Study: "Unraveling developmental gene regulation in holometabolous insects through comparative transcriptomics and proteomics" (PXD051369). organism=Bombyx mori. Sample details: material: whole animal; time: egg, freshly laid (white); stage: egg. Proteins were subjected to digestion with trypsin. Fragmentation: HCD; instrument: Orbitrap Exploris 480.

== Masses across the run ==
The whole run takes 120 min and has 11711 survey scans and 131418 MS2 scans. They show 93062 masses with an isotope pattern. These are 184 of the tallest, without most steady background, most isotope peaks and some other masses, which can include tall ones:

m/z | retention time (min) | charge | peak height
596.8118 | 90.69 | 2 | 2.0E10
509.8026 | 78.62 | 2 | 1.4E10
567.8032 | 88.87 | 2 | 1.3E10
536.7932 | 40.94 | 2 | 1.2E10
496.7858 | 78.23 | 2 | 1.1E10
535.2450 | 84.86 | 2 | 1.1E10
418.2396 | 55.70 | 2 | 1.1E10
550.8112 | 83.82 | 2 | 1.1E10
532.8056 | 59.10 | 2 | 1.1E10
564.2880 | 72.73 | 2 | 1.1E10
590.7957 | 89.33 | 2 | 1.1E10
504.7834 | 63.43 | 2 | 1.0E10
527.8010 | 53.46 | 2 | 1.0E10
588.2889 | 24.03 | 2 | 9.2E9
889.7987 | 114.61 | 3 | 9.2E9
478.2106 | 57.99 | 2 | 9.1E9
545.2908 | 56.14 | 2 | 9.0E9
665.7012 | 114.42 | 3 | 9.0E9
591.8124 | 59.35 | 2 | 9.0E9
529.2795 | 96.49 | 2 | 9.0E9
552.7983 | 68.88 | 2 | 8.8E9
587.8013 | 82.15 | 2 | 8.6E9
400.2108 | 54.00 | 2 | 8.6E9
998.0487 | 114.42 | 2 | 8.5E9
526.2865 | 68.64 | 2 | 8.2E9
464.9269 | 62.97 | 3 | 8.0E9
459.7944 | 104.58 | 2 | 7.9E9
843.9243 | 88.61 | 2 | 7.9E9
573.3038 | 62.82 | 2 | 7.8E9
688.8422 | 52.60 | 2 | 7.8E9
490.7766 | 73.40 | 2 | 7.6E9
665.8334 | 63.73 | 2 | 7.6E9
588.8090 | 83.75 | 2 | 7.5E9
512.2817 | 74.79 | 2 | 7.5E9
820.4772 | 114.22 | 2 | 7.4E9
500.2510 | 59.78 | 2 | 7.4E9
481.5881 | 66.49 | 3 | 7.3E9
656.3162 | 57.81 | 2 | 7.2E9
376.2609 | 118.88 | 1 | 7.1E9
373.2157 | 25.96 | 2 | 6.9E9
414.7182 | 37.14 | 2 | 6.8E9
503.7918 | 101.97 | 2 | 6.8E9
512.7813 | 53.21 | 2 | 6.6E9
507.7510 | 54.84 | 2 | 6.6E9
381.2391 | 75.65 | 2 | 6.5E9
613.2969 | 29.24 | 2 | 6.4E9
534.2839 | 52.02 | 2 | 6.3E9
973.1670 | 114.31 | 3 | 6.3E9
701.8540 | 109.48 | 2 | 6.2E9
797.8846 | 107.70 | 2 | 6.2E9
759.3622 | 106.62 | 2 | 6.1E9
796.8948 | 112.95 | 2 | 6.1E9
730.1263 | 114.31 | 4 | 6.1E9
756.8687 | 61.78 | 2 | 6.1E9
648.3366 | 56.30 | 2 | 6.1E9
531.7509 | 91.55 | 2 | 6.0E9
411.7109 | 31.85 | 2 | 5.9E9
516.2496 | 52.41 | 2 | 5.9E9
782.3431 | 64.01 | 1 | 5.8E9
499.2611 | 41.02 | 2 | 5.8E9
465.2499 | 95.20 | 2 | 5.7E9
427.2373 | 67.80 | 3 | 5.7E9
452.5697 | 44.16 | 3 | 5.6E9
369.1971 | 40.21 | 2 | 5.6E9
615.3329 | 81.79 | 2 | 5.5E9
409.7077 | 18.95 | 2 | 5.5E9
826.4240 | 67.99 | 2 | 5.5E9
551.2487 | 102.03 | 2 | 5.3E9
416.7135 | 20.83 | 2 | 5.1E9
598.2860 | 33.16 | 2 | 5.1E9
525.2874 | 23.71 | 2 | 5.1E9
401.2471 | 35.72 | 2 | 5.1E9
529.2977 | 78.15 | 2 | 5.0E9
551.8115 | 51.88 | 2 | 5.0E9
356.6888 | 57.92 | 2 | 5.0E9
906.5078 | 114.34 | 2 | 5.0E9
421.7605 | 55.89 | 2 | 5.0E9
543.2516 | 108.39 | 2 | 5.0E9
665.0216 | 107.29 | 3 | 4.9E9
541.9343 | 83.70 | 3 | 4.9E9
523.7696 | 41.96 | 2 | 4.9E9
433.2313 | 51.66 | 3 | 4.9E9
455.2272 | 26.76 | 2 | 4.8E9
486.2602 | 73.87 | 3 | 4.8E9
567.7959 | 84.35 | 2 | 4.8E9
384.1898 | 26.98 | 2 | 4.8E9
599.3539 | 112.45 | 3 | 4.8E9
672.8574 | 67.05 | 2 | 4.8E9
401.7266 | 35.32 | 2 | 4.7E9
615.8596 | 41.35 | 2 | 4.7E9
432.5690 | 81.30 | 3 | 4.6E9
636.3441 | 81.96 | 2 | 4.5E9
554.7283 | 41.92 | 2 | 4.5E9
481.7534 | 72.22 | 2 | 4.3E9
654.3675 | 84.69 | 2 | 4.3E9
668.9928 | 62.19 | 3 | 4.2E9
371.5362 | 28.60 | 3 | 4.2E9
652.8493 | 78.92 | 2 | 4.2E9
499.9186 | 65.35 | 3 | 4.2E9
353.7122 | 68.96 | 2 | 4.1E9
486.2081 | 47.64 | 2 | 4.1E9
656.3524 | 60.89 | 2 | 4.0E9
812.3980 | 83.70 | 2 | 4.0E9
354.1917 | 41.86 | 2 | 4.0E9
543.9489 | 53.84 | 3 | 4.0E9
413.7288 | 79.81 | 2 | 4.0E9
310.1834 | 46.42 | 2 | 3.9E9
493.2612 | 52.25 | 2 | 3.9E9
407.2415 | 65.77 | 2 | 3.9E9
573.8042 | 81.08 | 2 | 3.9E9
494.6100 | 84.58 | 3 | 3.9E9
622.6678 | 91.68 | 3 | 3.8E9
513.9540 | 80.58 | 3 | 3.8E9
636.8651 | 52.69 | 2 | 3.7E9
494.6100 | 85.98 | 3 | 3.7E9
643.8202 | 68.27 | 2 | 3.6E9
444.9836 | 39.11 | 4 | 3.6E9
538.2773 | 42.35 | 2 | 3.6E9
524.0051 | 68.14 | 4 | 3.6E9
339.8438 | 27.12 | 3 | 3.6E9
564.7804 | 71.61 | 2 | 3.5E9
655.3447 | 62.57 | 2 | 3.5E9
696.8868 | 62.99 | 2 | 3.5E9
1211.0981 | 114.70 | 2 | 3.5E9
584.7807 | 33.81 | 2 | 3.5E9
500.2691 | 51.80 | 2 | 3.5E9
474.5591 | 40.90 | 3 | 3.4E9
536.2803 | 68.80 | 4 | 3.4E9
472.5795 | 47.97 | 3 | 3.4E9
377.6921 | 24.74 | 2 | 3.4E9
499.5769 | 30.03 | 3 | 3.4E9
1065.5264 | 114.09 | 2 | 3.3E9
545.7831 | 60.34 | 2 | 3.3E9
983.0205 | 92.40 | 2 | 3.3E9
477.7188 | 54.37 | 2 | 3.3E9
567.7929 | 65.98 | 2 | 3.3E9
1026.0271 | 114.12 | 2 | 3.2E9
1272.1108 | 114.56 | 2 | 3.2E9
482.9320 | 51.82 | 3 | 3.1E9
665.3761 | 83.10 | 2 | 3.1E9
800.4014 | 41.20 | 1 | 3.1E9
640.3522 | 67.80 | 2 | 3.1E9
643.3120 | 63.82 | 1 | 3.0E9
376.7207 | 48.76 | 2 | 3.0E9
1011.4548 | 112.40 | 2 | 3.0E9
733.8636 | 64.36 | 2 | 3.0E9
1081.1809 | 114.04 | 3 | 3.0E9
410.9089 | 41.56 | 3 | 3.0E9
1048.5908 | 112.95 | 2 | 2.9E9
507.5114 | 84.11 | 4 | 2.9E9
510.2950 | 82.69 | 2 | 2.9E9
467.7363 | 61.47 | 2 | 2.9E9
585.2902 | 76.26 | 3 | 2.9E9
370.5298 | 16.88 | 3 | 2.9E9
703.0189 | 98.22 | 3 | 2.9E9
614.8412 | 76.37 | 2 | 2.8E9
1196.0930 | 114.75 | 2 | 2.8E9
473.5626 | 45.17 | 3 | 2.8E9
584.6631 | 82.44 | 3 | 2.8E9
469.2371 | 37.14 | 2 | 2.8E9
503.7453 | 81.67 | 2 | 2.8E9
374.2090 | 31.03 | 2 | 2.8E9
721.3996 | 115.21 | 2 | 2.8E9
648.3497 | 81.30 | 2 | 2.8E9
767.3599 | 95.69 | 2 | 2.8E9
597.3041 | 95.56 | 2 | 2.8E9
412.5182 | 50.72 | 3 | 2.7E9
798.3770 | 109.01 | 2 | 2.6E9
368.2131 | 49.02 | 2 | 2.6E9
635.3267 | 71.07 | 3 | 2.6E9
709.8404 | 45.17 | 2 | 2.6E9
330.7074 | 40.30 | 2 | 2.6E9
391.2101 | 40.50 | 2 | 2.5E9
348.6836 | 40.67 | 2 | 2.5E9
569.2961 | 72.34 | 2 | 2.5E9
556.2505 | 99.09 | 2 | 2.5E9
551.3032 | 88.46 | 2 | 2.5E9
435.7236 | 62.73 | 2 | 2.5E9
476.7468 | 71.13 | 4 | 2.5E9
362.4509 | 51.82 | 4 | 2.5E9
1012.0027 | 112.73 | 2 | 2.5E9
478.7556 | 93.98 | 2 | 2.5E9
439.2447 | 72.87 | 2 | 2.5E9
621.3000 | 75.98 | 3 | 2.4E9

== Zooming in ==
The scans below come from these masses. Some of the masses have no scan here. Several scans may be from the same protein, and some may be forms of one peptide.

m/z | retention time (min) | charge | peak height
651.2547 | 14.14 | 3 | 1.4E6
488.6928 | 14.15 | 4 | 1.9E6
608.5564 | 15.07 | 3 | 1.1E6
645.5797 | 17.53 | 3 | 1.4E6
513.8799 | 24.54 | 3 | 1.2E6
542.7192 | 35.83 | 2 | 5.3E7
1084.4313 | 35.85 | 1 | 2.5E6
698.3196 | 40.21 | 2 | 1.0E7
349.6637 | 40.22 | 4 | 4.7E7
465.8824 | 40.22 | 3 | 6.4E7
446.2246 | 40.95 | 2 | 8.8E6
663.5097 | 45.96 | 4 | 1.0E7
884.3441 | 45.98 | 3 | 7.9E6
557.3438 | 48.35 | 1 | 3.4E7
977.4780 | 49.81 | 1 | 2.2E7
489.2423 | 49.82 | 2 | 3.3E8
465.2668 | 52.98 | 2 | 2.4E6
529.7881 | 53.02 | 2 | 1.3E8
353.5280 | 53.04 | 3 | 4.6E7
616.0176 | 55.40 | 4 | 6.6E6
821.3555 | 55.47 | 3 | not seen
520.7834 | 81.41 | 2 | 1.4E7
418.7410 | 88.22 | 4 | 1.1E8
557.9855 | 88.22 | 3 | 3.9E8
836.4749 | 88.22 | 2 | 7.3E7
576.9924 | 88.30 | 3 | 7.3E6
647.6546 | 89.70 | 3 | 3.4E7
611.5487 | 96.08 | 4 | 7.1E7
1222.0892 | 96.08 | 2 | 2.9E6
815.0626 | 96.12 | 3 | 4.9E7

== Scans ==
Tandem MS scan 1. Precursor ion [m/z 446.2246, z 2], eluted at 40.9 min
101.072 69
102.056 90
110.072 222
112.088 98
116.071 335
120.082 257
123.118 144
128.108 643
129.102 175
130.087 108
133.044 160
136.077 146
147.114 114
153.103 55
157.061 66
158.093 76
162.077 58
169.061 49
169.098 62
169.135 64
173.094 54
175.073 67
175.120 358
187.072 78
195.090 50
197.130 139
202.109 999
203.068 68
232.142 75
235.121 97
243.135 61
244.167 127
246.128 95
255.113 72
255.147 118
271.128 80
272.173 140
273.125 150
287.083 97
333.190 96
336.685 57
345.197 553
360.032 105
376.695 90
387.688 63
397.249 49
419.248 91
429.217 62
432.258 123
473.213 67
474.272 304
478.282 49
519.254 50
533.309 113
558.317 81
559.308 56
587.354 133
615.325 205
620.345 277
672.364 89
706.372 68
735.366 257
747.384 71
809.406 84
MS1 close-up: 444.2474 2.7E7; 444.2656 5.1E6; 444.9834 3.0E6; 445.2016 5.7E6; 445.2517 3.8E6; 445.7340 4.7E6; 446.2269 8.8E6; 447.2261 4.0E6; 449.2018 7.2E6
Matched peaks:
y1	175.120
y4	474.272
y5	587.354
y6	747.384
y1-17	158.093
b3-18	287.083
imm. E	102.056
imm. R-17	112.088
imm. C(cam)	133.044
Plausible peptides:
- GSC[+57.0215]IGLER (90%)
Protein: Serine protease nudel (692672, A0A8R2C6P3)

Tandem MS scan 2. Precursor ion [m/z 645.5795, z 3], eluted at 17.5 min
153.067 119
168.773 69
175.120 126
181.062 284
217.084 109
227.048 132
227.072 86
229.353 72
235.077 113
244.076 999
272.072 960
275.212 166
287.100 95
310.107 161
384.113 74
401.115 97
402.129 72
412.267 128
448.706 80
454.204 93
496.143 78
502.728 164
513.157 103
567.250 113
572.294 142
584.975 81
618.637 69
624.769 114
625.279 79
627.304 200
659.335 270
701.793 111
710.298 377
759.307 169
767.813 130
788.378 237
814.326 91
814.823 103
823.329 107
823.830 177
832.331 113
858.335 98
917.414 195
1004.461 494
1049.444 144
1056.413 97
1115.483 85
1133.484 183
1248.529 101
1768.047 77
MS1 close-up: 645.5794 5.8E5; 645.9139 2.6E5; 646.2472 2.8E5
Matched peaks:
y2	275.212
y3	412.267
y4	572.294
y5	659.335
y6	788.378
y7	917.414
y8	1004.461
y8^2+	502.728
y9	1133.484
y9^2+	567.250
y10	1248.529
y10^2+	624.769
y12^2+	710.298
y13^2+	767.813
y14^2+	832.331
b2	272.072
b3	401.115
y9-18	1115.483
y12-17^2+	701.793
y13-17^2+	759.307
y14-18^2+	823.329
y14-17^2+	823.830
a2	244.076
internal ES	217.084
internal DGN	287.100
internal DGND	402.129
Plausible peptides:
- [-17.0265]-QC[+57.0215]EDGNDESEESC[+57.0215]HKK (99%)
Protein: Serine protease nudel (692672, A0A8R2C6P3)

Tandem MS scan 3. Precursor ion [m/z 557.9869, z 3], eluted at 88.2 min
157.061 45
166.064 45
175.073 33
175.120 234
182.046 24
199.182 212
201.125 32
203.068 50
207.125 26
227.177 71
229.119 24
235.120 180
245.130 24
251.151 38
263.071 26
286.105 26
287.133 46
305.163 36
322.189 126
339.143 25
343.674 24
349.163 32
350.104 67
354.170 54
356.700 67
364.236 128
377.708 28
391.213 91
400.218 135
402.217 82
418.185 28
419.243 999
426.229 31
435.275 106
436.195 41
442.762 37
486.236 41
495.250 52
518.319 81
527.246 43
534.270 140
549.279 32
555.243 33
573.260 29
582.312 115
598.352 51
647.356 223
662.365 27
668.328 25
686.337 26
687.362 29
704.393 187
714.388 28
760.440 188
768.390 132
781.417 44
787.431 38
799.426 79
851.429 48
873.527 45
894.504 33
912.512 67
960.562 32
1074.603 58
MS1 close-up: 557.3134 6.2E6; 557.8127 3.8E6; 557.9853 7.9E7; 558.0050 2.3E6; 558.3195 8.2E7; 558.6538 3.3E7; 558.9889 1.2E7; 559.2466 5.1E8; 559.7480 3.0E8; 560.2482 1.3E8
Matched peaks:
y1	175.120
y2	322.189
y3	419.243
y4	534.270
y5	647.356
y6	760.440
y7	873.527
y8	960.562
y9	1074.603
b2	227.177
b3	364.236
b5	598.352
b6^2+	356.700
b7	799.426
b7^2+	400.218
b8	912.512
y2-17	305.163
y3-17	402.217
y12-18^2+	714.388
b7-18	781.417
b7-18^2+	391.213
b8-18	894.504
a2	199.182
internal SL	201.125
internal HP-28	207.125
internal LD	229.119
internal HP	235.120
internal PF	245.130
internal LH	251.151
internal HNS	339.143
internal PHN	349.163
internal PHNS	436.195
internal PHNSL	549.279
internal PHNSLL	662.365
Plausible peptides:
- ILHPHNSLLLDPFR (99%)
Protein: Serine protease nudel (692672, A0A8R2C6P3)

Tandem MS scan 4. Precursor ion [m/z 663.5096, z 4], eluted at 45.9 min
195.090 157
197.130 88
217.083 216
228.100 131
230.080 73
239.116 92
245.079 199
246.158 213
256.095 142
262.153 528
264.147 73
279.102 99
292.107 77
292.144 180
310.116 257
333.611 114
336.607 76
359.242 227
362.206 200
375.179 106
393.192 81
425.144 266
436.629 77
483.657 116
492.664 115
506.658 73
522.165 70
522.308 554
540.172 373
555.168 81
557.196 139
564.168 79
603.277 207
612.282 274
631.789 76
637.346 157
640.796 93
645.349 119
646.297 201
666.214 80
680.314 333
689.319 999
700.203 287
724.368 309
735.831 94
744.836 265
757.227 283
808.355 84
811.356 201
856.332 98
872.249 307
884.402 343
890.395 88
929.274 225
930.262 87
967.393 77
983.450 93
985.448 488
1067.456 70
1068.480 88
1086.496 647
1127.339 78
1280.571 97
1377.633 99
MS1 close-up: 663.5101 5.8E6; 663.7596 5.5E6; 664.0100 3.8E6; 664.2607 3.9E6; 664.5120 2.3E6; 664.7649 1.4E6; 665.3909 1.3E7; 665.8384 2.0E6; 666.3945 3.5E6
Matched peaks:
y2	246.158
y3	359.242
y4	522.308
y6	724.368
y7	884.402
y8	985.448
y9	1086.496
y10^2+	612.282
y11	1280.571
y11^2+	640.796
y12	1377.633
y12^2+	689.319
y14^2+	811.356
y16^2+	890.395
b3	310.116
b4	425.144
b5	540.172
b6	700.203
b7	757.227
b8	872.249
b8^2+	436.629
b9	929.274
y9-18	1068.480
y10-18^2+	603.277
y11-18^2+	631.789
y12-18^2+	680.314
y13-18^2+	744.836
b3-18	292.107
b5-18	522.165
b10-18^2+	506.658
b11-18	1127.339
b11-18^2+	564.168
internal GH	195.090
internal TD	217.083
internal GDG	230.080
internal HT	239.116
internal DE	245.079
internal PGH	292.144
internal PGHT	393.192
Plausible peptides:
- DGHDDC[+57.0215]GDGTDEPGHTTC[+57.0215]SDYLAR (99%)
Protein: Serine protease nudel (692672, A0A8R2C6P3)

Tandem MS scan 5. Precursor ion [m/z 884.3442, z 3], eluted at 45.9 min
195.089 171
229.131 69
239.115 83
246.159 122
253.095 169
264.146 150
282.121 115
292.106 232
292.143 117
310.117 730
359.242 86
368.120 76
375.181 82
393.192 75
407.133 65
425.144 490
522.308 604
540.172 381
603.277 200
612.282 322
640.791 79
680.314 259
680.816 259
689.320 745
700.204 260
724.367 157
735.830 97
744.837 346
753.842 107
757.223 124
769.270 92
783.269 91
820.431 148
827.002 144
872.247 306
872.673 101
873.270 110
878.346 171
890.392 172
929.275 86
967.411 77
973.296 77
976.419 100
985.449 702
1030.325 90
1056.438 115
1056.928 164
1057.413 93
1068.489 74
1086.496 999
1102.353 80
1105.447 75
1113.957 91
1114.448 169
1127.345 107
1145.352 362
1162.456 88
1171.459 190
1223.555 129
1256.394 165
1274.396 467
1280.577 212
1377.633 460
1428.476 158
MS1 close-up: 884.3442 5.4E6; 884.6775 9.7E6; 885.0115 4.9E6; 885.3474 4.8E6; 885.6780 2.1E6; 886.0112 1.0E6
The same neutral mass as scan 4, in a different charge state and at about the same time. Shared peaks include scan 4's y8, y9, y10^2+, y11, y11^2+, y12, y12^2+ and y16^2+.
Matched peaks:
y2	246.159
y3	359.242
y4	522.308
y6	724.367
y8	985.449
y9	1086.496
y10	1223.555
y10^2+	612.282
y11	1280.577
y11^2+	640.791
y12	1377.633
y12^2+	689.320
y13^2+	753.842
y16^2+	890.392
y18^2+	976.419
y19^2+	1056.438
y21^2+	1171.459
b3	310.117
b4	425.144
b5	540.172
b6	700.204
b7	757.223
b8	872.247
b9	929.275
b10	1030.325
b11	1145.352
b12	1274.396
b14	1428.476
b15^2+	783.269
y2-17	229.131
y9-18	1068.489
y10-18^2+	603.277
y12-18^2+	680.314
y13-18^2+	744.837
y18-18^2+	967.411
y21-18^2+	1162.456
b3-18	292.106
b4-18	407.133
b11-18	1127.345
b12-18	1256.394
a3	282.121
precursor-18^3+	878.346
internal GH	195.089
internal HT	239.115
internal HD	253.095
internal PGH	292.143
internal HDD	368.120
internal PGHT	393.192
y12-18^2+ isotope	680.816
Plausible peptides:
- DGHDDC[+57.0215]GDGTDEPGHTTC[+57.0215]SDYLAR (99%)
Protein: Serine protease nudel (692672, A0A8R2C6P3)

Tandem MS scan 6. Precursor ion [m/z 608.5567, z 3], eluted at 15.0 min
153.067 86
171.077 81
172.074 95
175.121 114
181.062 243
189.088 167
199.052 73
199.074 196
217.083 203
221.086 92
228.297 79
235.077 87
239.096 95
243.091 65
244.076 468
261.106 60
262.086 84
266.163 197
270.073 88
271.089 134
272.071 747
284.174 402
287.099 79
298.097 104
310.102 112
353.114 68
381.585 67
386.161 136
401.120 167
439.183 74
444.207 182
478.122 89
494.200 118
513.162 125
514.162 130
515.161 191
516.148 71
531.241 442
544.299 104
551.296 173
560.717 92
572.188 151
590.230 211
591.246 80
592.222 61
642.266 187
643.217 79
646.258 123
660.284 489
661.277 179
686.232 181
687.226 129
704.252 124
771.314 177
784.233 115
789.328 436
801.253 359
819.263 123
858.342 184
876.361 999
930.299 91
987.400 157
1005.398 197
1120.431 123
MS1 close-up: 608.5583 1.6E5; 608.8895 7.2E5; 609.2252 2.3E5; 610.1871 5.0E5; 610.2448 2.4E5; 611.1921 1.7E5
Matched peaks:
y2	284.174
y3	444.207
y4	531.241
y5	660.284
y6	789.328
y7	876.361
y8	1005.398
y9	1120.431
y9^2+	560.717
y11^2+	646.258
b7	819.263
y2-18	266.163
y5-18	642.266
y6-18	771.314
y6-18^2+	386.161
y7-18	858.342
y8-18	987.400
y8-18^2+	494.200
b2-18	271.089
b2-17	272.071
b3-17	401.120
b4-18	515.161
b4-17	516.148
b5-18	572.188
b6-18	686.232
b7-18	801.253
b8-18	930.299
a2	261.106
internal GN	172.074
internal ES-28	189.088
internal ES-18	199.074
internal ES	217.083
internal DGN	287.099
Plausible peptides:
- QC[+57.0215]EDGNDESEESC[+57.0215]HK (99%)
Protein: Serine protease nudel (692672, A0A8R2C6P3)

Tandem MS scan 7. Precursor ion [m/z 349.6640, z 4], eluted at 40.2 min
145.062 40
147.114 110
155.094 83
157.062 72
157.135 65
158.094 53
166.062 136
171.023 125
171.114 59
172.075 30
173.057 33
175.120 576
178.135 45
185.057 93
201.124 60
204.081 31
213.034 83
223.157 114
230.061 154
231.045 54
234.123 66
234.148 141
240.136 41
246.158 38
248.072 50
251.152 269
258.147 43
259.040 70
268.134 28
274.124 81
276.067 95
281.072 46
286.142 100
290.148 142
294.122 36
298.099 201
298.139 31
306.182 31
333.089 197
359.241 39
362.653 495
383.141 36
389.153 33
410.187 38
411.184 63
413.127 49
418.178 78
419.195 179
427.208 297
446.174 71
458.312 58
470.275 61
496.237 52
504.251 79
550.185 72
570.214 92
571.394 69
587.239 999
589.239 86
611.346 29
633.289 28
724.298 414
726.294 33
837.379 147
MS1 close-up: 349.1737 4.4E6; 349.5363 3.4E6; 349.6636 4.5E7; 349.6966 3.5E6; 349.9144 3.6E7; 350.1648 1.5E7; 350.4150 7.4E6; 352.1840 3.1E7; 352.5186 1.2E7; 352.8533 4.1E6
Matched peaks:
y1	175.120
y2	290.148
y3	427.208
y4	587.239
y4^2+	294.122
y5	724.298
y5^2+	362.653
y6	837.379
y6^2+	419.195
y8^2+	504.251
b2	274.124
b3	389.153
b4	446.174
y1-17	158.094
y4-17	570.214
y6-18^2+	410.187
a4	418.178
internal DG-28	145.062
internal GI	171.114
internal DG	173.057
internal LH-28	223.157
internal C[+57.0215]D-28	248.072
internal LH	251.152
internal C[+57.0215]D	276.067
internal DGI	286.142
internal HC[+57.0215]	298.099
internal C[+57.0215]DG	333.089
internal LHC[+57.0215]	411.184
internal C[+57.0215]HD	413.127
internal HC[+57.0215]HD	550.185
Plausible peptides:
- LC[+57.0215]DGILHC[+57.0215]HDR (99%)
Protein: Serine protease nudel (692672, A0A8R2C6P3)

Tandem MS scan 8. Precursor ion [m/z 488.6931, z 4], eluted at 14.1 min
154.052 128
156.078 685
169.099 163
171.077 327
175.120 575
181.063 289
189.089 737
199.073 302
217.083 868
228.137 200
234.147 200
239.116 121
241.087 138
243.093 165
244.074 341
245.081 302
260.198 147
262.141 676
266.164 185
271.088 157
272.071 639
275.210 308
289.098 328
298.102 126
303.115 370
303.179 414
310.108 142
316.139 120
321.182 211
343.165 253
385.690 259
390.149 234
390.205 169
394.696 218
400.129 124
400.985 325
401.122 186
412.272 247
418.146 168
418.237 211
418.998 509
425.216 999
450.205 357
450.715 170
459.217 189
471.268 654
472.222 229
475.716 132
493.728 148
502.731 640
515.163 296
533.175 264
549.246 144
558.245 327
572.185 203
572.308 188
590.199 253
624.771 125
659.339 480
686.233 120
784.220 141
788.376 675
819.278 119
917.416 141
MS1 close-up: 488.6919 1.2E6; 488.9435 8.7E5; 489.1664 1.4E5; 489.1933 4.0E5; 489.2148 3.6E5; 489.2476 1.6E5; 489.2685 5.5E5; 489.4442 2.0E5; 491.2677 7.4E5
Against scan 2, this peptide measures about 17.03 Da heavier. Shared peaks include that scan's y2, y3, y4, y5, y6, y7, y8^2+ and y10^2+. Moved by the same mass: that scan's b2 to 289.098, b3 to 418.146.
Matched peaks:
y2	275.210
y3	412.272
y4	572.308
y5	659.339
y6	788.376
y6^2+	394.696
y7	917.416
y7^2+	459.217
y8^2+	502.731
y10^2+	624.771
b2	289.098
b3	418.146
b4	533.175
b5	590.199
b7	819.278
y6-18^2+	385.690
y7-18^2+	450.205
y8-18^2+	493.728
y9-18^2+	558.245
b2-18	271.088
b2-17	272.071
b3-18	400.129
b3-17	401.122
b4-18	515.163
b5-18	572.185
b6-18	686.233
a3	390.149
Plausible peptides:
- QC[+57.0215]EDGNDESEESC[+57.0215]HKK (99%)
Protein: Serine protease nudel (692672, A0A8R2C6P3)

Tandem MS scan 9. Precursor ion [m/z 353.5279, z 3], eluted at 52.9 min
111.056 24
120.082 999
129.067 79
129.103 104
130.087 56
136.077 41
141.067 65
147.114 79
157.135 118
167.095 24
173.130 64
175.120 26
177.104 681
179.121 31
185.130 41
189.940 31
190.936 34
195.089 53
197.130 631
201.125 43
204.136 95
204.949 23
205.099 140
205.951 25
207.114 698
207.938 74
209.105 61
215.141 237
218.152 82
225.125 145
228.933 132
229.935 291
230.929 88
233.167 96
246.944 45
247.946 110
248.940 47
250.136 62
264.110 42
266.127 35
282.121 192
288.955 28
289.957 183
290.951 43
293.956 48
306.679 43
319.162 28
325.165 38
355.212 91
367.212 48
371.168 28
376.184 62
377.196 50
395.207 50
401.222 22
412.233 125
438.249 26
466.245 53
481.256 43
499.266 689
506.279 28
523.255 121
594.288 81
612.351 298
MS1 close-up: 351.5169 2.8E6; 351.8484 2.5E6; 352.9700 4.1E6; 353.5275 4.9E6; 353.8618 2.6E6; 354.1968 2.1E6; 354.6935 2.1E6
Matched peaks:
y1	147.114
y2	218.152
y3	355.212
y4	412.233
y5	499.266
y5^2+	250.136
y6	612.351
y6^2+	306.679
y1-18	129.103
y1-17	130.087
y2-17	201.125
y4-17	395.207
y5-18	481.256
b2-18	225.125
a2	215.141
internal SGH-18	264.110
internal GHA	266.127
internal SGH	282.121
imm. F	120.082
Plausible peptides:
- ELGFISGHAK (99%)
Protein: Serine protease nudel (692672, A0A8R2C6P3)
Probable co-eluting peptide: LAFGDGK, charge 2, m/z 354.19; its peaks: b2 185.130, y2 204.136, y3 319.162, y4 376.184, y5 523.255, y6 594.288

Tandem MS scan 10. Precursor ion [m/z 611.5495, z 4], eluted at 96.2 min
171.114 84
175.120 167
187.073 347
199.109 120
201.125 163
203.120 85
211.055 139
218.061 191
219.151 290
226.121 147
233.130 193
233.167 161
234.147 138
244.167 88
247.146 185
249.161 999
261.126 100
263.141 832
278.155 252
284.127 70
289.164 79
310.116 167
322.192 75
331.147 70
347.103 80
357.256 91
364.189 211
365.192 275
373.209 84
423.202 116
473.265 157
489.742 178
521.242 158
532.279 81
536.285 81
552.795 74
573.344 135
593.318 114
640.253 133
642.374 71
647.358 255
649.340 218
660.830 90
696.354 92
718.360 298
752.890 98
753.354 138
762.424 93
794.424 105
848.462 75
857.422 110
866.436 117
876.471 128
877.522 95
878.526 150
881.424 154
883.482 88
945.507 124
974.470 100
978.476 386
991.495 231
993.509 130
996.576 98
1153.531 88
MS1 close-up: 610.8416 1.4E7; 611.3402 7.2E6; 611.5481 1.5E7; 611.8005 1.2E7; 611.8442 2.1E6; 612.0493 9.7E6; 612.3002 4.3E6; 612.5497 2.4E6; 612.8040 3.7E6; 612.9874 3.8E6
Matched peaks:
y2	278.155
y4	521.242
y4^2+	261.126
y5	649.340
y6	762.424
y7	876.471
y8	991.495
y9^2+	552.795
y11^2+	660.830
y12^2+	696.354
y13^2+	752.890
b2	187.073
b3	347.103
y6-17^2+	373.209
y8-17	974.470
Plausible peptides:
- GEC[+57.0215]GIGDHILATDIDNLKNEMK (99%)
Protein: Serine protease nudel (692672, A0A8R2C6P3)

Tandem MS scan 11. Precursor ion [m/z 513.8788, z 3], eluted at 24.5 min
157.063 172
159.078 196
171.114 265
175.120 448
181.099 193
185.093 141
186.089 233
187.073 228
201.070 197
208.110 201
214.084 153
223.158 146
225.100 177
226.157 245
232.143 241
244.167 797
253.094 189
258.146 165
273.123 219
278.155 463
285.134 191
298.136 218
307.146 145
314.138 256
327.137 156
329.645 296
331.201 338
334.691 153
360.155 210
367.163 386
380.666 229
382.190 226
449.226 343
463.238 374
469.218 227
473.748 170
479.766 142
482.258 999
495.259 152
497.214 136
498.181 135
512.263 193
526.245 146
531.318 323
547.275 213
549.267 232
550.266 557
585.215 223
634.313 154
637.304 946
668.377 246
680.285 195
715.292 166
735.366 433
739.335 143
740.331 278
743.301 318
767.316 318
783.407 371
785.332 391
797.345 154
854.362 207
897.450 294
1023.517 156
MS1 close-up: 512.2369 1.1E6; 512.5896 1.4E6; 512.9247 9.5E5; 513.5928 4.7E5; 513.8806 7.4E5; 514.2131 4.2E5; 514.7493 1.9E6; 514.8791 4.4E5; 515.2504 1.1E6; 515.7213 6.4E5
Matched peaks:
y2	278.155
y4	463.238
y5	550.266
y6	637.304
y7	797.345
y8	854.362
b3	382.190
b4	469.218
b5	526.245
b7	743.301
internal SGQ	273.123
internal SSGQ	360.155
Plausible peptides:
- PFHSGC[+57.0215]GC[+57.0215]SSGQMK (99%)
Protein: Serine protease nudel (692672, A0A8R2C6P3)

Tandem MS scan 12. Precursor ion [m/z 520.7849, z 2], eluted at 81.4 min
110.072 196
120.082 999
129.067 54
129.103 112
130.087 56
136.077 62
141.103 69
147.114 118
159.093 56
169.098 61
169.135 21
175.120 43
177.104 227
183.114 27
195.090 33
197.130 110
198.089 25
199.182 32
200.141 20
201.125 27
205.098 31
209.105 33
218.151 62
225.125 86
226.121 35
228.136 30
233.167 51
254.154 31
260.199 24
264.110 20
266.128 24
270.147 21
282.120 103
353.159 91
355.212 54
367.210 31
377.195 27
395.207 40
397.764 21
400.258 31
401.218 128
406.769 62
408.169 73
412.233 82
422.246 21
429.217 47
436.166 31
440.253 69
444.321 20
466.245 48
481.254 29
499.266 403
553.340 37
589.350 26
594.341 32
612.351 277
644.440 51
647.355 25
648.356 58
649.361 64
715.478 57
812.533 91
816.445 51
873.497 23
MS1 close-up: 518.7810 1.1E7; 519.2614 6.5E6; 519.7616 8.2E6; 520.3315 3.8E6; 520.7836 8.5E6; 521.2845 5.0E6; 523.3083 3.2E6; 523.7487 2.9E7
Against scan 9, the neutral mass is about 18.01 Da lighter. Shared peaks include that scan's y1, y2, y3, y4, y5 and y6.
Matched peaks:
y1	147.114
y2	218.151
y3	355.212
y4	412.233
y5	499.266
y6	612.351
y8	816.445
b2	225.125
b4	429.217
y1-18	129.103
y1-17	130.087
y2-18	200.141
y2-17	201.125
y4-17	395.207
y5-18	481.254
y6-18	594.341
a2	197.130
a3	254.154
a4	401.218
internal GF-28	177.104
internal GH	195.090
internal GF	205.098
internal HA	209.105
internal SGH-18	264.110
internal GHA	266.128
internal SGH	282.120
internal SGHA	353.159
imm. H	110.072
imm. F	120.082
Plausible peptides:
- [-18.0106]-ELGFISGHAK (75%)
Protein: Serine protease nudel (692672, A0A8R2C6P3), if the peptide is right

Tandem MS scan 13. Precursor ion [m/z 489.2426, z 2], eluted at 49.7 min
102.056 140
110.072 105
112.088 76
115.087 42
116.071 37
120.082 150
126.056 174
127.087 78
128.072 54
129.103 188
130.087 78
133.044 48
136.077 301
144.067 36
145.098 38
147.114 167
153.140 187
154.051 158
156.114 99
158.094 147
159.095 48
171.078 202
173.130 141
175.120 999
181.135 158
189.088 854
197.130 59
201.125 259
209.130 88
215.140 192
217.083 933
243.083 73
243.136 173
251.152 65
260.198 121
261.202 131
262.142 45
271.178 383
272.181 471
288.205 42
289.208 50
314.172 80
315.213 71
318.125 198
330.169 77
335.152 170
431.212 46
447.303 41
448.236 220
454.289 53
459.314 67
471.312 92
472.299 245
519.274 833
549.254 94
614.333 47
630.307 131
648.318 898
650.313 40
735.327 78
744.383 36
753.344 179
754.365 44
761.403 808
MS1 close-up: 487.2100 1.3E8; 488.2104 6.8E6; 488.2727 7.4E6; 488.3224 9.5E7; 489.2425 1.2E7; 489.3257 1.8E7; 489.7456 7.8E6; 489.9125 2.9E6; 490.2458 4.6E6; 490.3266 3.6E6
Matched peaks:
y1	175.120
y2	335.152
y3	448.236
y4	519.274
y5	648.318
y6	761.403
b2	217.083
b3	330.169
y1-17	158.094
y2-17	318.125
y3-17	431.212
y5-18	630.307
y6-17	744.383
a2	189.088
internal EL-28	215.140
internal EL	243.136
internal LEA	314.172
imm. E	102.056
imm. R-17	112.088
imm. C(cam)	133.044
y1-17 isotope	159.095
Plausible peptides:
- SELEAIC[+57.0215]R (99%)
Protein: Serine protease nudel (692672, A0A8R2C6P3)

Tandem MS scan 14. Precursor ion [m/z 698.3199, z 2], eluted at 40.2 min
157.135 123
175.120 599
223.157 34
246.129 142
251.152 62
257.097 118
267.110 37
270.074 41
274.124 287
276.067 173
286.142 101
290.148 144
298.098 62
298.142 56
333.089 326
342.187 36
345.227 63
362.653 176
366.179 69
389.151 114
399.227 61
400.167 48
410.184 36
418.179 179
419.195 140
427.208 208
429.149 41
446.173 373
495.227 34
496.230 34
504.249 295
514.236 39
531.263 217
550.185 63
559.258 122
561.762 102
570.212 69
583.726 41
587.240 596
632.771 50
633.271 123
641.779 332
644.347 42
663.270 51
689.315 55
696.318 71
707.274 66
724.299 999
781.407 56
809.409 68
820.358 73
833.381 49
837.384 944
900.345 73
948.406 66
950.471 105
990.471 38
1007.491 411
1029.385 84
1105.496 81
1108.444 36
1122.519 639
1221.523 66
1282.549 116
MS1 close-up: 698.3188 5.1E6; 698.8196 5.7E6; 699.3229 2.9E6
Same neutral mass as scan 7, in a different charge state and at about the same time. The peaks in common include scan 7's y2, y3, y4, y5, y5^2+, y6, y6^2+ and y8^2+.
Matched peaks:
y1	175.120
y2	290.148
y3	427.208
y4	587.240
y5	724.299
y5^2+	362.653
y6	837.384
y6^2+	419.195
y7	950.471
y8	1007.491
y8^2+	504.249
y9	1122.519
y9^2+	561.762
y10	1282.549
y10^2+	641.779
b2	274.124
b3	389.151
b4	446.173
b5	559.258
b7	809.409
b10	1221.523
y3-17	410.184
y4-17	570.212
y5-17	707.274
y6-17	820.358
y8-17	990.471
y9-17	1105.496
y10-18^2+	632.771
y10-17^2+	633.271
a2	246.129
a4	418.179
a5	531.263
a7	781.407
precursor-18^2+	689.315
internal LH-28	223.157
internal LH	251.152
internal C[+57.0215]D	276.067
internal DGI	286.142
internal HC[+57.0215]	298.098
internal C[+57.0215]DG	333.089
internal DGIL	399.227
internal HC[+57.0215]HD	550.185
Plausible peptides:
- LC[+57.0215]DGILHC[+57.0215]HDR (99%)
Protein: Serine protease nudel (692672, A0A8R2C6P3)

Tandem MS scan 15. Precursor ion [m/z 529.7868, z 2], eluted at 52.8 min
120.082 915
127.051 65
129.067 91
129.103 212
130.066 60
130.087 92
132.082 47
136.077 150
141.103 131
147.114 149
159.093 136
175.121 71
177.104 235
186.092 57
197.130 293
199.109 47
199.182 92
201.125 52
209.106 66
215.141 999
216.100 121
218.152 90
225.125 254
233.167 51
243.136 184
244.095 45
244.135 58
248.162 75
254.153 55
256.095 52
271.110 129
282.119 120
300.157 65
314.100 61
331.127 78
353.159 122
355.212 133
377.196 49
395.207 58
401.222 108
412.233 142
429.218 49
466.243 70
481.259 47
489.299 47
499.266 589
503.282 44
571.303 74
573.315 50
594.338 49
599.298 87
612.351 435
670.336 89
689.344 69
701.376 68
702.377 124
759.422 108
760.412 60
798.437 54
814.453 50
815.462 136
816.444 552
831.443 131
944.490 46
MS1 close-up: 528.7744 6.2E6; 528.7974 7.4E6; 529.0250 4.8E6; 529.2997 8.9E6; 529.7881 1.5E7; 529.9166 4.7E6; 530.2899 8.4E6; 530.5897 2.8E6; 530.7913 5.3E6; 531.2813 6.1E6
The same neutral mass as scan 9, in a different charge state and at about the same time. Shared peaks include that scan's y1, y2, y3, y4, y5 and y6.
Matched peaks:
y1	147.114
y2	218.152
y3	355.212
y4	412.233
y5	499.266
y6	612.351
y7	759.422
y8	816.444
b2	243.136
b3	300.157
y1-18	129.103
y1-17	130.087
y2-17	201.125
y4-17	395.207
y5-18	481.259
y6-18	594.338
y8-18	798.437
b2-18	225.125
b4-18	429.218
a2	215.141
internal HA	209.106
internal SGHA	353.159
imm. F	120.082
Plausible peptides:
- ELGFISGHAK (99%)
Protein: Serine protease nudel (692672, A0A8R2C6P3)

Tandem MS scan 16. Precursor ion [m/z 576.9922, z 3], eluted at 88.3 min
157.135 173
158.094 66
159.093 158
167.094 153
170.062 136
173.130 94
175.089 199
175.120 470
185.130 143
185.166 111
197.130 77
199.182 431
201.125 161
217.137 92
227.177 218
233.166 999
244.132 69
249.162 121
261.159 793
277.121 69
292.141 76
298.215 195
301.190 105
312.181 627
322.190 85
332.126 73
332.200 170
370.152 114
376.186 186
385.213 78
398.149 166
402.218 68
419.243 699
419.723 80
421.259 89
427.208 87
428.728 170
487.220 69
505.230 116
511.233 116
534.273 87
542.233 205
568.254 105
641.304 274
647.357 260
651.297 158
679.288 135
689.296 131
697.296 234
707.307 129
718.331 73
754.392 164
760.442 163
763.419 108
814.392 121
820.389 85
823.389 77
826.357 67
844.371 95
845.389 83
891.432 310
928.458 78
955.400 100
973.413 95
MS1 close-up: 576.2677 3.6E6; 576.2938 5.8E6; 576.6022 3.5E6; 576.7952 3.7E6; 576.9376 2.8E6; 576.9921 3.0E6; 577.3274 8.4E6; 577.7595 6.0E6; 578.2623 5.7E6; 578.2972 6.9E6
Matched peaks:
y1	175.120
y2	322.190
y3	419.243
y4	534.273
y5	647.357
y6	760.442
b2	227.177
b3	421.259
b6^2+	385.213
b7^2+	428.728
y1-17	158.094
y3-17	402.218
b7-18^2+	419.723
a2	199.182
Plausible peptides:
- ILH[+57.0215]PHNSLLLDPFR (45%)
- [+57.0215]-ILHPHNSLLLDPFR (25%)
Too few site-determining ions to place the modification firmly.
Protein: Serine protease nudel (692672, A0A8R2C6P3), if the peptide is right

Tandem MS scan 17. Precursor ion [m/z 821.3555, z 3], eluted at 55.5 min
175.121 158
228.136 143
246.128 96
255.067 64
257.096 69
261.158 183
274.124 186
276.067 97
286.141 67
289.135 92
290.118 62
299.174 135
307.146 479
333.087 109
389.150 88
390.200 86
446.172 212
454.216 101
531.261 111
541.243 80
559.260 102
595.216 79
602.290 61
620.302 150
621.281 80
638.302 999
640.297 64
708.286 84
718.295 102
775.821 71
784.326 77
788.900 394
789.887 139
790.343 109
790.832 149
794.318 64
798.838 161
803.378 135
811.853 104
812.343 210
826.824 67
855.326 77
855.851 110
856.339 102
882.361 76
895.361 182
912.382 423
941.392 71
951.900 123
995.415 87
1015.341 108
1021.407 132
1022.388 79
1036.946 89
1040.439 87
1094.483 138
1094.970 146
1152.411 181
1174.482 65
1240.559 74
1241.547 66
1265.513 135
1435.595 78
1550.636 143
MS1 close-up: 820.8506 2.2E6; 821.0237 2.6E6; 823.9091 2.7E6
Matched peaks:
y2	307.146
y3	454.216
y4	541.243
y5	638.302
y7	882.361
y13^2+	826.824
y14^2+	895.361
y15^2+	951.900
y17^2+	1036.946
y18^2+	1094.483
y19^2+	1174.482
b2	274.124
b3	389.150
b4	446.172
b5	559.260
b13^2+	790.343
b15^2+	912.382
y2-18	289.135
y2-17	290.118
y5-17	621.281
b17-18^2+	995.415
a2	246.128
a5	531.261
internal C[+57.0215]D	276.067
internal DGI	286.141
internal C[+57.0215]DG	333.087
Plausible peptides:
- LC[+57.0215]DGILHC[+57.0215]HDRSDEDPSFC[+57.0215]K as its M+1 isotope (99%)
Protein: Serine protease nudel (692672, A0A8R2C6P3)

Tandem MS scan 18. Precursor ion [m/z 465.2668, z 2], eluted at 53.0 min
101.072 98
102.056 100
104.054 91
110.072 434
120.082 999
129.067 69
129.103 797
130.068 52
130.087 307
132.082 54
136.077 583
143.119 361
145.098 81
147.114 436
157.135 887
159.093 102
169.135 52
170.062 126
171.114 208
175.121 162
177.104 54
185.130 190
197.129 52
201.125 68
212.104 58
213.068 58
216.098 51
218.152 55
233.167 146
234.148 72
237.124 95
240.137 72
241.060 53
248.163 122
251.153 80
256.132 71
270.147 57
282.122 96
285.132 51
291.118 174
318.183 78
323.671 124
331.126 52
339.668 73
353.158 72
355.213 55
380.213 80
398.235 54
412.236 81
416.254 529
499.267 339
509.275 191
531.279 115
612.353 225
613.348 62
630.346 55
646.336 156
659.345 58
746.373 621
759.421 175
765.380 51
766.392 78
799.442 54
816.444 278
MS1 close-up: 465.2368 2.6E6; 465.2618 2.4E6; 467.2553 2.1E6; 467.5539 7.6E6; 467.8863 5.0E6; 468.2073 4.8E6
Compared with scan 15, this peptide measures about 129.04 Da lighter. The peaks in common include scan 15's y1, y2, y3, y4, y5, y6, y7 and y8. Moved by the same mass: that scan's b3 to 171.114 (b2 here).
Matched peaks:
y1	147.114
y2	218.152
y3	355.213
y4	412.236
y5	499.267
y6	612.353
y7	759.421
y7^2+	380.213
y8	816.444
b2	171.114
b3	318.183
y1-18	129.103
y1-17	130.087
y2-17	201.125
a2	143.119
internal SGH	282.122
internal SGHA	353.158
imm. H	110.072
imm. F	120.082
Plausible peptides:
- LGFISGHAK (99%)
Protein: Serine protease nudel (692672, A0A8R2C6P3)

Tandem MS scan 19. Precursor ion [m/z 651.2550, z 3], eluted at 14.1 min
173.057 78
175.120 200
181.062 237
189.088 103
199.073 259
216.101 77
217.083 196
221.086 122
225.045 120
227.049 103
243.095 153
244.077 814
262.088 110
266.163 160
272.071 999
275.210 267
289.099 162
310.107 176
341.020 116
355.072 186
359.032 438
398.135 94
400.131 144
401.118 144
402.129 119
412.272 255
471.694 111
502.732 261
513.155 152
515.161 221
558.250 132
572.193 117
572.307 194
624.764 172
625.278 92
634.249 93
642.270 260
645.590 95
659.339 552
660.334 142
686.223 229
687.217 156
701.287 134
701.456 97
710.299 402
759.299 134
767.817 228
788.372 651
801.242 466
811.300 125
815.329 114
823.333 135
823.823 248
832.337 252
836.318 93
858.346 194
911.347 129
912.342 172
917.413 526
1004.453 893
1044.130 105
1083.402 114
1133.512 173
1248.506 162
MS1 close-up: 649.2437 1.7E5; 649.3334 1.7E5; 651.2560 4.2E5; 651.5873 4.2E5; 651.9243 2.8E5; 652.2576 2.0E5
The same neutral mass as scan 8, at another charge and at about the same time. Shared peaks include that scan's y2, y3, y4, y5, y6, y7, y8^2+ and y10^2+.
Matched peaks:
y2	275.210
y3	412.272
y4	572.307
y5	659.339
y6	788.372
y7	917.413
y8	1004.453
y8^2+	502.732
y9	1133.512
y10	1248.506
y10^2+	624.764
y12^2+	710.299
y13^2+	767.817
y14^2+	832.337
y15^2+	912.342
b2	289.099
y9-18^2+	558.250
y12-18^2+	701.287
y13-17^2+	759.299
y14-18^2+	823.333
y14-17^2+	823.823
b2-17	272.071
b3-18	400.131
b3-17	401.118
b4-18	515.161
b5-18	572.193
b6-18	686.223
b6-17	687.217
b7-18	801.242
precursor-17^3+	645.590
internal DG	173.057
internal ES-28	189.088
internal ES-18	199.073
internal ES	217.083
internal HK	266.163
internal DGND	402.129
Plausible peptides:
- QC[+57.0215]EDGNDESEESC[+57.0215]HKK (99%)
Protein: Serine protease nudel (692672, A0A8R2C6P3)

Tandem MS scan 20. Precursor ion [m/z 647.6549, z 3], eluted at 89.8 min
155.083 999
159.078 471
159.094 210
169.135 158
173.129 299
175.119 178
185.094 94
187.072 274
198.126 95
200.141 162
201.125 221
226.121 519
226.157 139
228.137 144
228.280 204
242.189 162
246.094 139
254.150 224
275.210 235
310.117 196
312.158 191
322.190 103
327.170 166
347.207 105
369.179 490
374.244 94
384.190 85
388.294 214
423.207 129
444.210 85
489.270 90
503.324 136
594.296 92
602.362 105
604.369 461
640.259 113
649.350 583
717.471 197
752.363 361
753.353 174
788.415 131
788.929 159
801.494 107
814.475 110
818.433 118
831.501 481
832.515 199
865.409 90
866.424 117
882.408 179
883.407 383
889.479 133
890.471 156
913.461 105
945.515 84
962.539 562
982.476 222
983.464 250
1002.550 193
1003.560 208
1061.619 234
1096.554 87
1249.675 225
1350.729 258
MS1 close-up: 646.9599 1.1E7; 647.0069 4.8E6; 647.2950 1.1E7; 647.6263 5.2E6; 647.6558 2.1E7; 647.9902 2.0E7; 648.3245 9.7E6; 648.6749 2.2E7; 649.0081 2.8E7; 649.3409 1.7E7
Compared with scan 10, the neutral mass is about 502.23 Da lighter. The peaks in common include that scan's b2. Moved by the same mass: scan 10's y7 to 374.244 (y3 here), y8 to 489.270 (y4 here).
Matched peaks:
y3	374.244
y4	489.270
y5	602.362
y7	818.433
y8	889.479
y9	1002.550
b2	187.072
y2-18	242.189
y12-17	1350.729
y15-18^2+	788.929
a2	159.078
y9 isotope	1003.560
Plausible peptides:
- GEC[+57.0215]GIGDHILATDIDNLK (90%)
Protein: Serine protease nudel (692672, A0A8R2C6P3)

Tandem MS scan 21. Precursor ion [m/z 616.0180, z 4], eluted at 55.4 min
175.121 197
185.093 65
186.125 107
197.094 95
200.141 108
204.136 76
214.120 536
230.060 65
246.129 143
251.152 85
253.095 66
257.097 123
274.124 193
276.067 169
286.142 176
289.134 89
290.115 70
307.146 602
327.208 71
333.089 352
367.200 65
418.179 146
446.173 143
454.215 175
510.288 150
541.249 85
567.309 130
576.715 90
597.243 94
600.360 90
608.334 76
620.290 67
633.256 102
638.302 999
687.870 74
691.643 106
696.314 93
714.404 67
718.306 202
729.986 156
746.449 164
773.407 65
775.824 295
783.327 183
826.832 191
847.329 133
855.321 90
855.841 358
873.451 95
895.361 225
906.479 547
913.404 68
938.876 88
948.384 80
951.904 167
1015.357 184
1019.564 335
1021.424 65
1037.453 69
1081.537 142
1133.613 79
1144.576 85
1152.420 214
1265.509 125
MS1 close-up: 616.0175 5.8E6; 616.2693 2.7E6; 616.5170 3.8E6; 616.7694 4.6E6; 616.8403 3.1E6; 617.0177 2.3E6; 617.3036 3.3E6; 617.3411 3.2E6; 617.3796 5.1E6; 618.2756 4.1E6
Against scan 7, this peptide measures about 1065.42 Da heavier. Recurring here: that scan's b2 and b4. Moved by the same mass, divided by the ion's charge: that scan's y4^2+ to 826.832 (y13^2+ here), y5^2+ to 895.361 (y14^2+ here), y6^2+ to 951.904 (y15^2+ here).
Matched peaks:
y2	307.146
y3	454.215
y4	541.249
y5	638.302
y13^2+	826.832
y14^2+	895.361
y14^3+	597.243
y15^2+	951.904
y17^3+	691.643
y18^3+	729.986
y19^3+	783.327
b2	274.124
b4	446.173
y2-18	289.134
y5-18	620.290
a2	246.129
a4	418.179
internal DGI	286.142
internal C[+57.0215]DG	333.089
Plausible peptides:
- LC[+57.0215]DGILHC[+57.0215]HDRSDEDPSFC[+57.0215]K (99%)
Protein: Serine protease nudel (692672, A0A8R2C6P3)

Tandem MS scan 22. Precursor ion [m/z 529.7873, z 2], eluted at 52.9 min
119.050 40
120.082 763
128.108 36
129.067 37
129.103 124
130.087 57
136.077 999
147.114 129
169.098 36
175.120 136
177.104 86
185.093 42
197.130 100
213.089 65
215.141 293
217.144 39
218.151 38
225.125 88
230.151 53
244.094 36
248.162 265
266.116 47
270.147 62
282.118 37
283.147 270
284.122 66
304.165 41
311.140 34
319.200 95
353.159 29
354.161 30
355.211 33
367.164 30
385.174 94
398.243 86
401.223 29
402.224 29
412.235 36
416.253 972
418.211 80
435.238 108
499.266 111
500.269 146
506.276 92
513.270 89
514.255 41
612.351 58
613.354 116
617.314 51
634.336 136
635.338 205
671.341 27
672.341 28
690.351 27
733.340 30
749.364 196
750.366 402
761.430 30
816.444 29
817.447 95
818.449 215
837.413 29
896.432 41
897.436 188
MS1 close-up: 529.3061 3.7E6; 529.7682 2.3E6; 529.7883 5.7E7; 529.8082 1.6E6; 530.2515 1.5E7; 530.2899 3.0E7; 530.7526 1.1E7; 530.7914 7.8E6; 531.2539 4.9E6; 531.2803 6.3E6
Same precursor as scan 15 and at about the same time. The peaks in common include scan 15's y1, y2, y3, y4, y5, y6 and y8.
Matched peaks:
y1	147.114
y2	218.151
y3	355.211
y4	412.235
y5	499.266
y6	612.351
y8	816.444
y1-18	129.103
y1-17	130.087
b2-18	225.125
a2	215.141
internal SGHA	353.159
imm. F	120.082
Plausible peptides:
- ELGFISGHAK (99%)
Protein: Serine protease nudel (692672, A0A8R2C6P3)
Probable co-eluting peptide: YFDQAPYR, charge 2, m/z 530.25; its peaks: y1 175.120, b2 311.140, y3 435.238, y4 506.276, y5 634.336, y6 749.364, y7 896.432

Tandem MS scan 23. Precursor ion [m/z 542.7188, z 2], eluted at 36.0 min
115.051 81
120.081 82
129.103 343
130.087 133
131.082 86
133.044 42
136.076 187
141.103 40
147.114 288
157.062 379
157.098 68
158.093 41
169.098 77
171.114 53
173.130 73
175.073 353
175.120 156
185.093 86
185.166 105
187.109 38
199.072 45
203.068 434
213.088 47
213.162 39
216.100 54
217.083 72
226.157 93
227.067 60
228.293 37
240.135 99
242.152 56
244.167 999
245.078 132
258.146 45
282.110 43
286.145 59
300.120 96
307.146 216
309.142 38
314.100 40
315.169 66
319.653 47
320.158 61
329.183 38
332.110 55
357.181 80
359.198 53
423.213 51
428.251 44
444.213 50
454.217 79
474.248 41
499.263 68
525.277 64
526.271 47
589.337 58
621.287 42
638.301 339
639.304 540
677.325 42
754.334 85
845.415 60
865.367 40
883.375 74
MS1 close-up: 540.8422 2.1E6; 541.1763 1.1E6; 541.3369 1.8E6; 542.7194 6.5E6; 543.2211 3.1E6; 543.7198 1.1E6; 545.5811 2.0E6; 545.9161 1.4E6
Against scan 21, this peptide measures about 1376.62 Da lighter. Shared peaks include that scan's y2, y3 and y5.
Matched peaks:
y1	147.114
y2	307.146
y3	454.217
y5	638.301
y5^2+	319.653
b2	203.068
b3	332.110
y1-18	129.103
y1-17	130.087
b3-18	314.100
a2	175.073
internal DPS-18	282.110
internal DPS	300.120
imm. F	120.081
imm. C(cam)	133.044
Plausible peptides:
- SDEDPSFC[+57.0215]K (99%)
Protein: Serine protease nudel (692672, A0A8R2C6P3)

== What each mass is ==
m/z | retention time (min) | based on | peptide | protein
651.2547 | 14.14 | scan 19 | QC[+57.0215]EDGNDESEESC[+57.0215]HKK | Serine protease nudel (A0A8R2C6P3)
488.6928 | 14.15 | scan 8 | QC[+57.0215]EDGNDESEESC[+57.0215]HKK | Serine protease nudel (A0A8R2C6P3)
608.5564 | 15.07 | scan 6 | QC[+57.0215]EDGNDESEESC[+57.0215]HK | Serine protease nudel (A0A8R2C6P3)
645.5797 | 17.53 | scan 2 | [-17.0265]-QC[+57.0215]EDGNDESEESC[+57.0215]HKK | Serine protease nudel (A0A8R2C6P3)
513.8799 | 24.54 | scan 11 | PFHSGC[+57.0215]GC[+57.0215]SSGQMK | Serine protease nudel (A0A8R2C6P3)
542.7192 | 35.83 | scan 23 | SDEDPSFC[+57.0215]K | Serine protease nudel (A0A8R2C6P3)
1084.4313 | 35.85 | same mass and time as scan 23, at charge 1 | SDEDPSFC[+57.0215]K | Serine protease nudel (A0A8R2C6P3)
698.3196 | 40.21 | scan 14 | LC[+57.0215]DGILHC[+57.0215]HDR | Serine protease nudel (A0A8R2C6P3)
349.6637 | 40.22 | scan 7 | LC[+57.0215]DGILHC[+57.0215]HDR | Serine protease nudel (A0A8R2C6P3)
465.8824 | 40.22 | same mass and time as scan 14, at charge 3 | LC[+57.0215]DGILHC[+57.0215]HDR | Serine protease nudel (A0A8R2C6P3)
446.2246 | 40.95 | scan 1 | GSC[+57.0215]IGLER | Serine protease nudel (A0A8R2C6P3)
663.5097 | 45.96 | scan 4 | DGHDDC[+57.0215]GDGTDEPGHTTC[+57.0215]SDYLAR | Serine protease nudel (A0A8R2C6P3)
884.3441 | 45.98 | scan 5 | DGHDDC[+57.0215]GDGTDEPGHTTC[+57.0215]SDYLAR | Serine protease nudel (A0A8R2C6P3)
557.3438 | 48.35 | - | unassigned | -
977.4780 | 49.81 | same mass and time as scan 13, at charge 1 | SELEAIC[+57.0215]R | Serine protease nudel (A0A8R2C6P3)
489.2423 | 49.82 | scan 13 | SELEAIC[+57.0215]R | Serine protease nudel (A0A8R2C6P3)
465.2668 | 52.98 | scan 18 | LGFISGHAK | Serine protease nudel (A0A8R2C6P3)
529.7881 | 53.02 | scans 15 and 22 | ELGFISGHAK | Serine protease nudel (A0A8R2C6P3)
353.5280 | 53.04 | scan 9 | ELGFISGHAK | Serine protease nudel (A0A8R2C6P3)
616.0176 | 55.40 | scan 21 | LC[+57.0215]DGILHC[+57.0215]HDRSDEDPSFC[+57.0215]K | Serine protease nudel (A0A8R2C6P3)
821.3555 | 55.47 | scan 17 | LC[+57.0215]DGILHC[+57.0215]HDRSDEDPSFC[+57.0215]K as its M+1 isotope | Serine protease nudel (A0A8R2C6P3)
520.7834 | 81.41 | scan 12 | [-18.0106]-ELGFISGHAK (uncertain) | Serine protease nudel (A0A8R2C6P3), if the peptide is right
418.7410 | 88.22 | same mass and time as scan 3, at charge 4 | ILHPHNSLLLDPFR | Serine protease nudel (A0A8R2C6P3)
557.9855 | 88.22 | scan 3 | ILHPHNSLLLDPFR | Serine protease nudel (A0A8R2C6P3)
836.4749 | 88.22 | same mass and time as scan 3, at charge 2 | ILHPHNSLLLDPFR | Serine protease nudel (A0A8R2C6P3)
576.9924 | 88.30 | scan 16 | ILH[+57.0215]PHNSLLLDPFR (only a guess) | Serine protease nudel (A0A8R2C6P3), if the peptide is right
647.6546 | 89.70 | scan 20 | GEC[+57.0215]GIGDHILATDIDNLK | Serine protease nudel (A0A8R2C6P3)
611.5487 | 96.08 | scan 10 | GEC[+57.0215]GIGDHILATDIDNLKNEMK | Serine protease nudel (A0A8R2C6P3)
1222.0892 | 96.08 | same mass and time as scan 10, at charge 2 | GEC[+57.0215]GIGDHILATDIDNLKNEMK | Serine protease nudel (A0A8R2C6P3)
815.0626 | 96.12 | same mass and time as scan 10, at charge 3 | GEC[+57.0215]GIGDHILATDIDNLKNEMK | Serine protease nudel (A0A8R2C6P3)

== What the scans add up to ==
- Scans 1, 2, 3, 4, 5, 6, 7, 8, 9, 10, 11, 13, 14, 15, 17, 18, 19, 20, 21, 22 and 23: 14 peptides of Serine protease nudel (692672, A0A8R2C6P3). These scans cover residues 1699-1720, 1748-1755, 1762-1777, 1785-1798, 1812-1835, 1841-1860, 1938-1955 and 1962-1975 of its 2014 residues. Scans 12 and 16 may belong here too.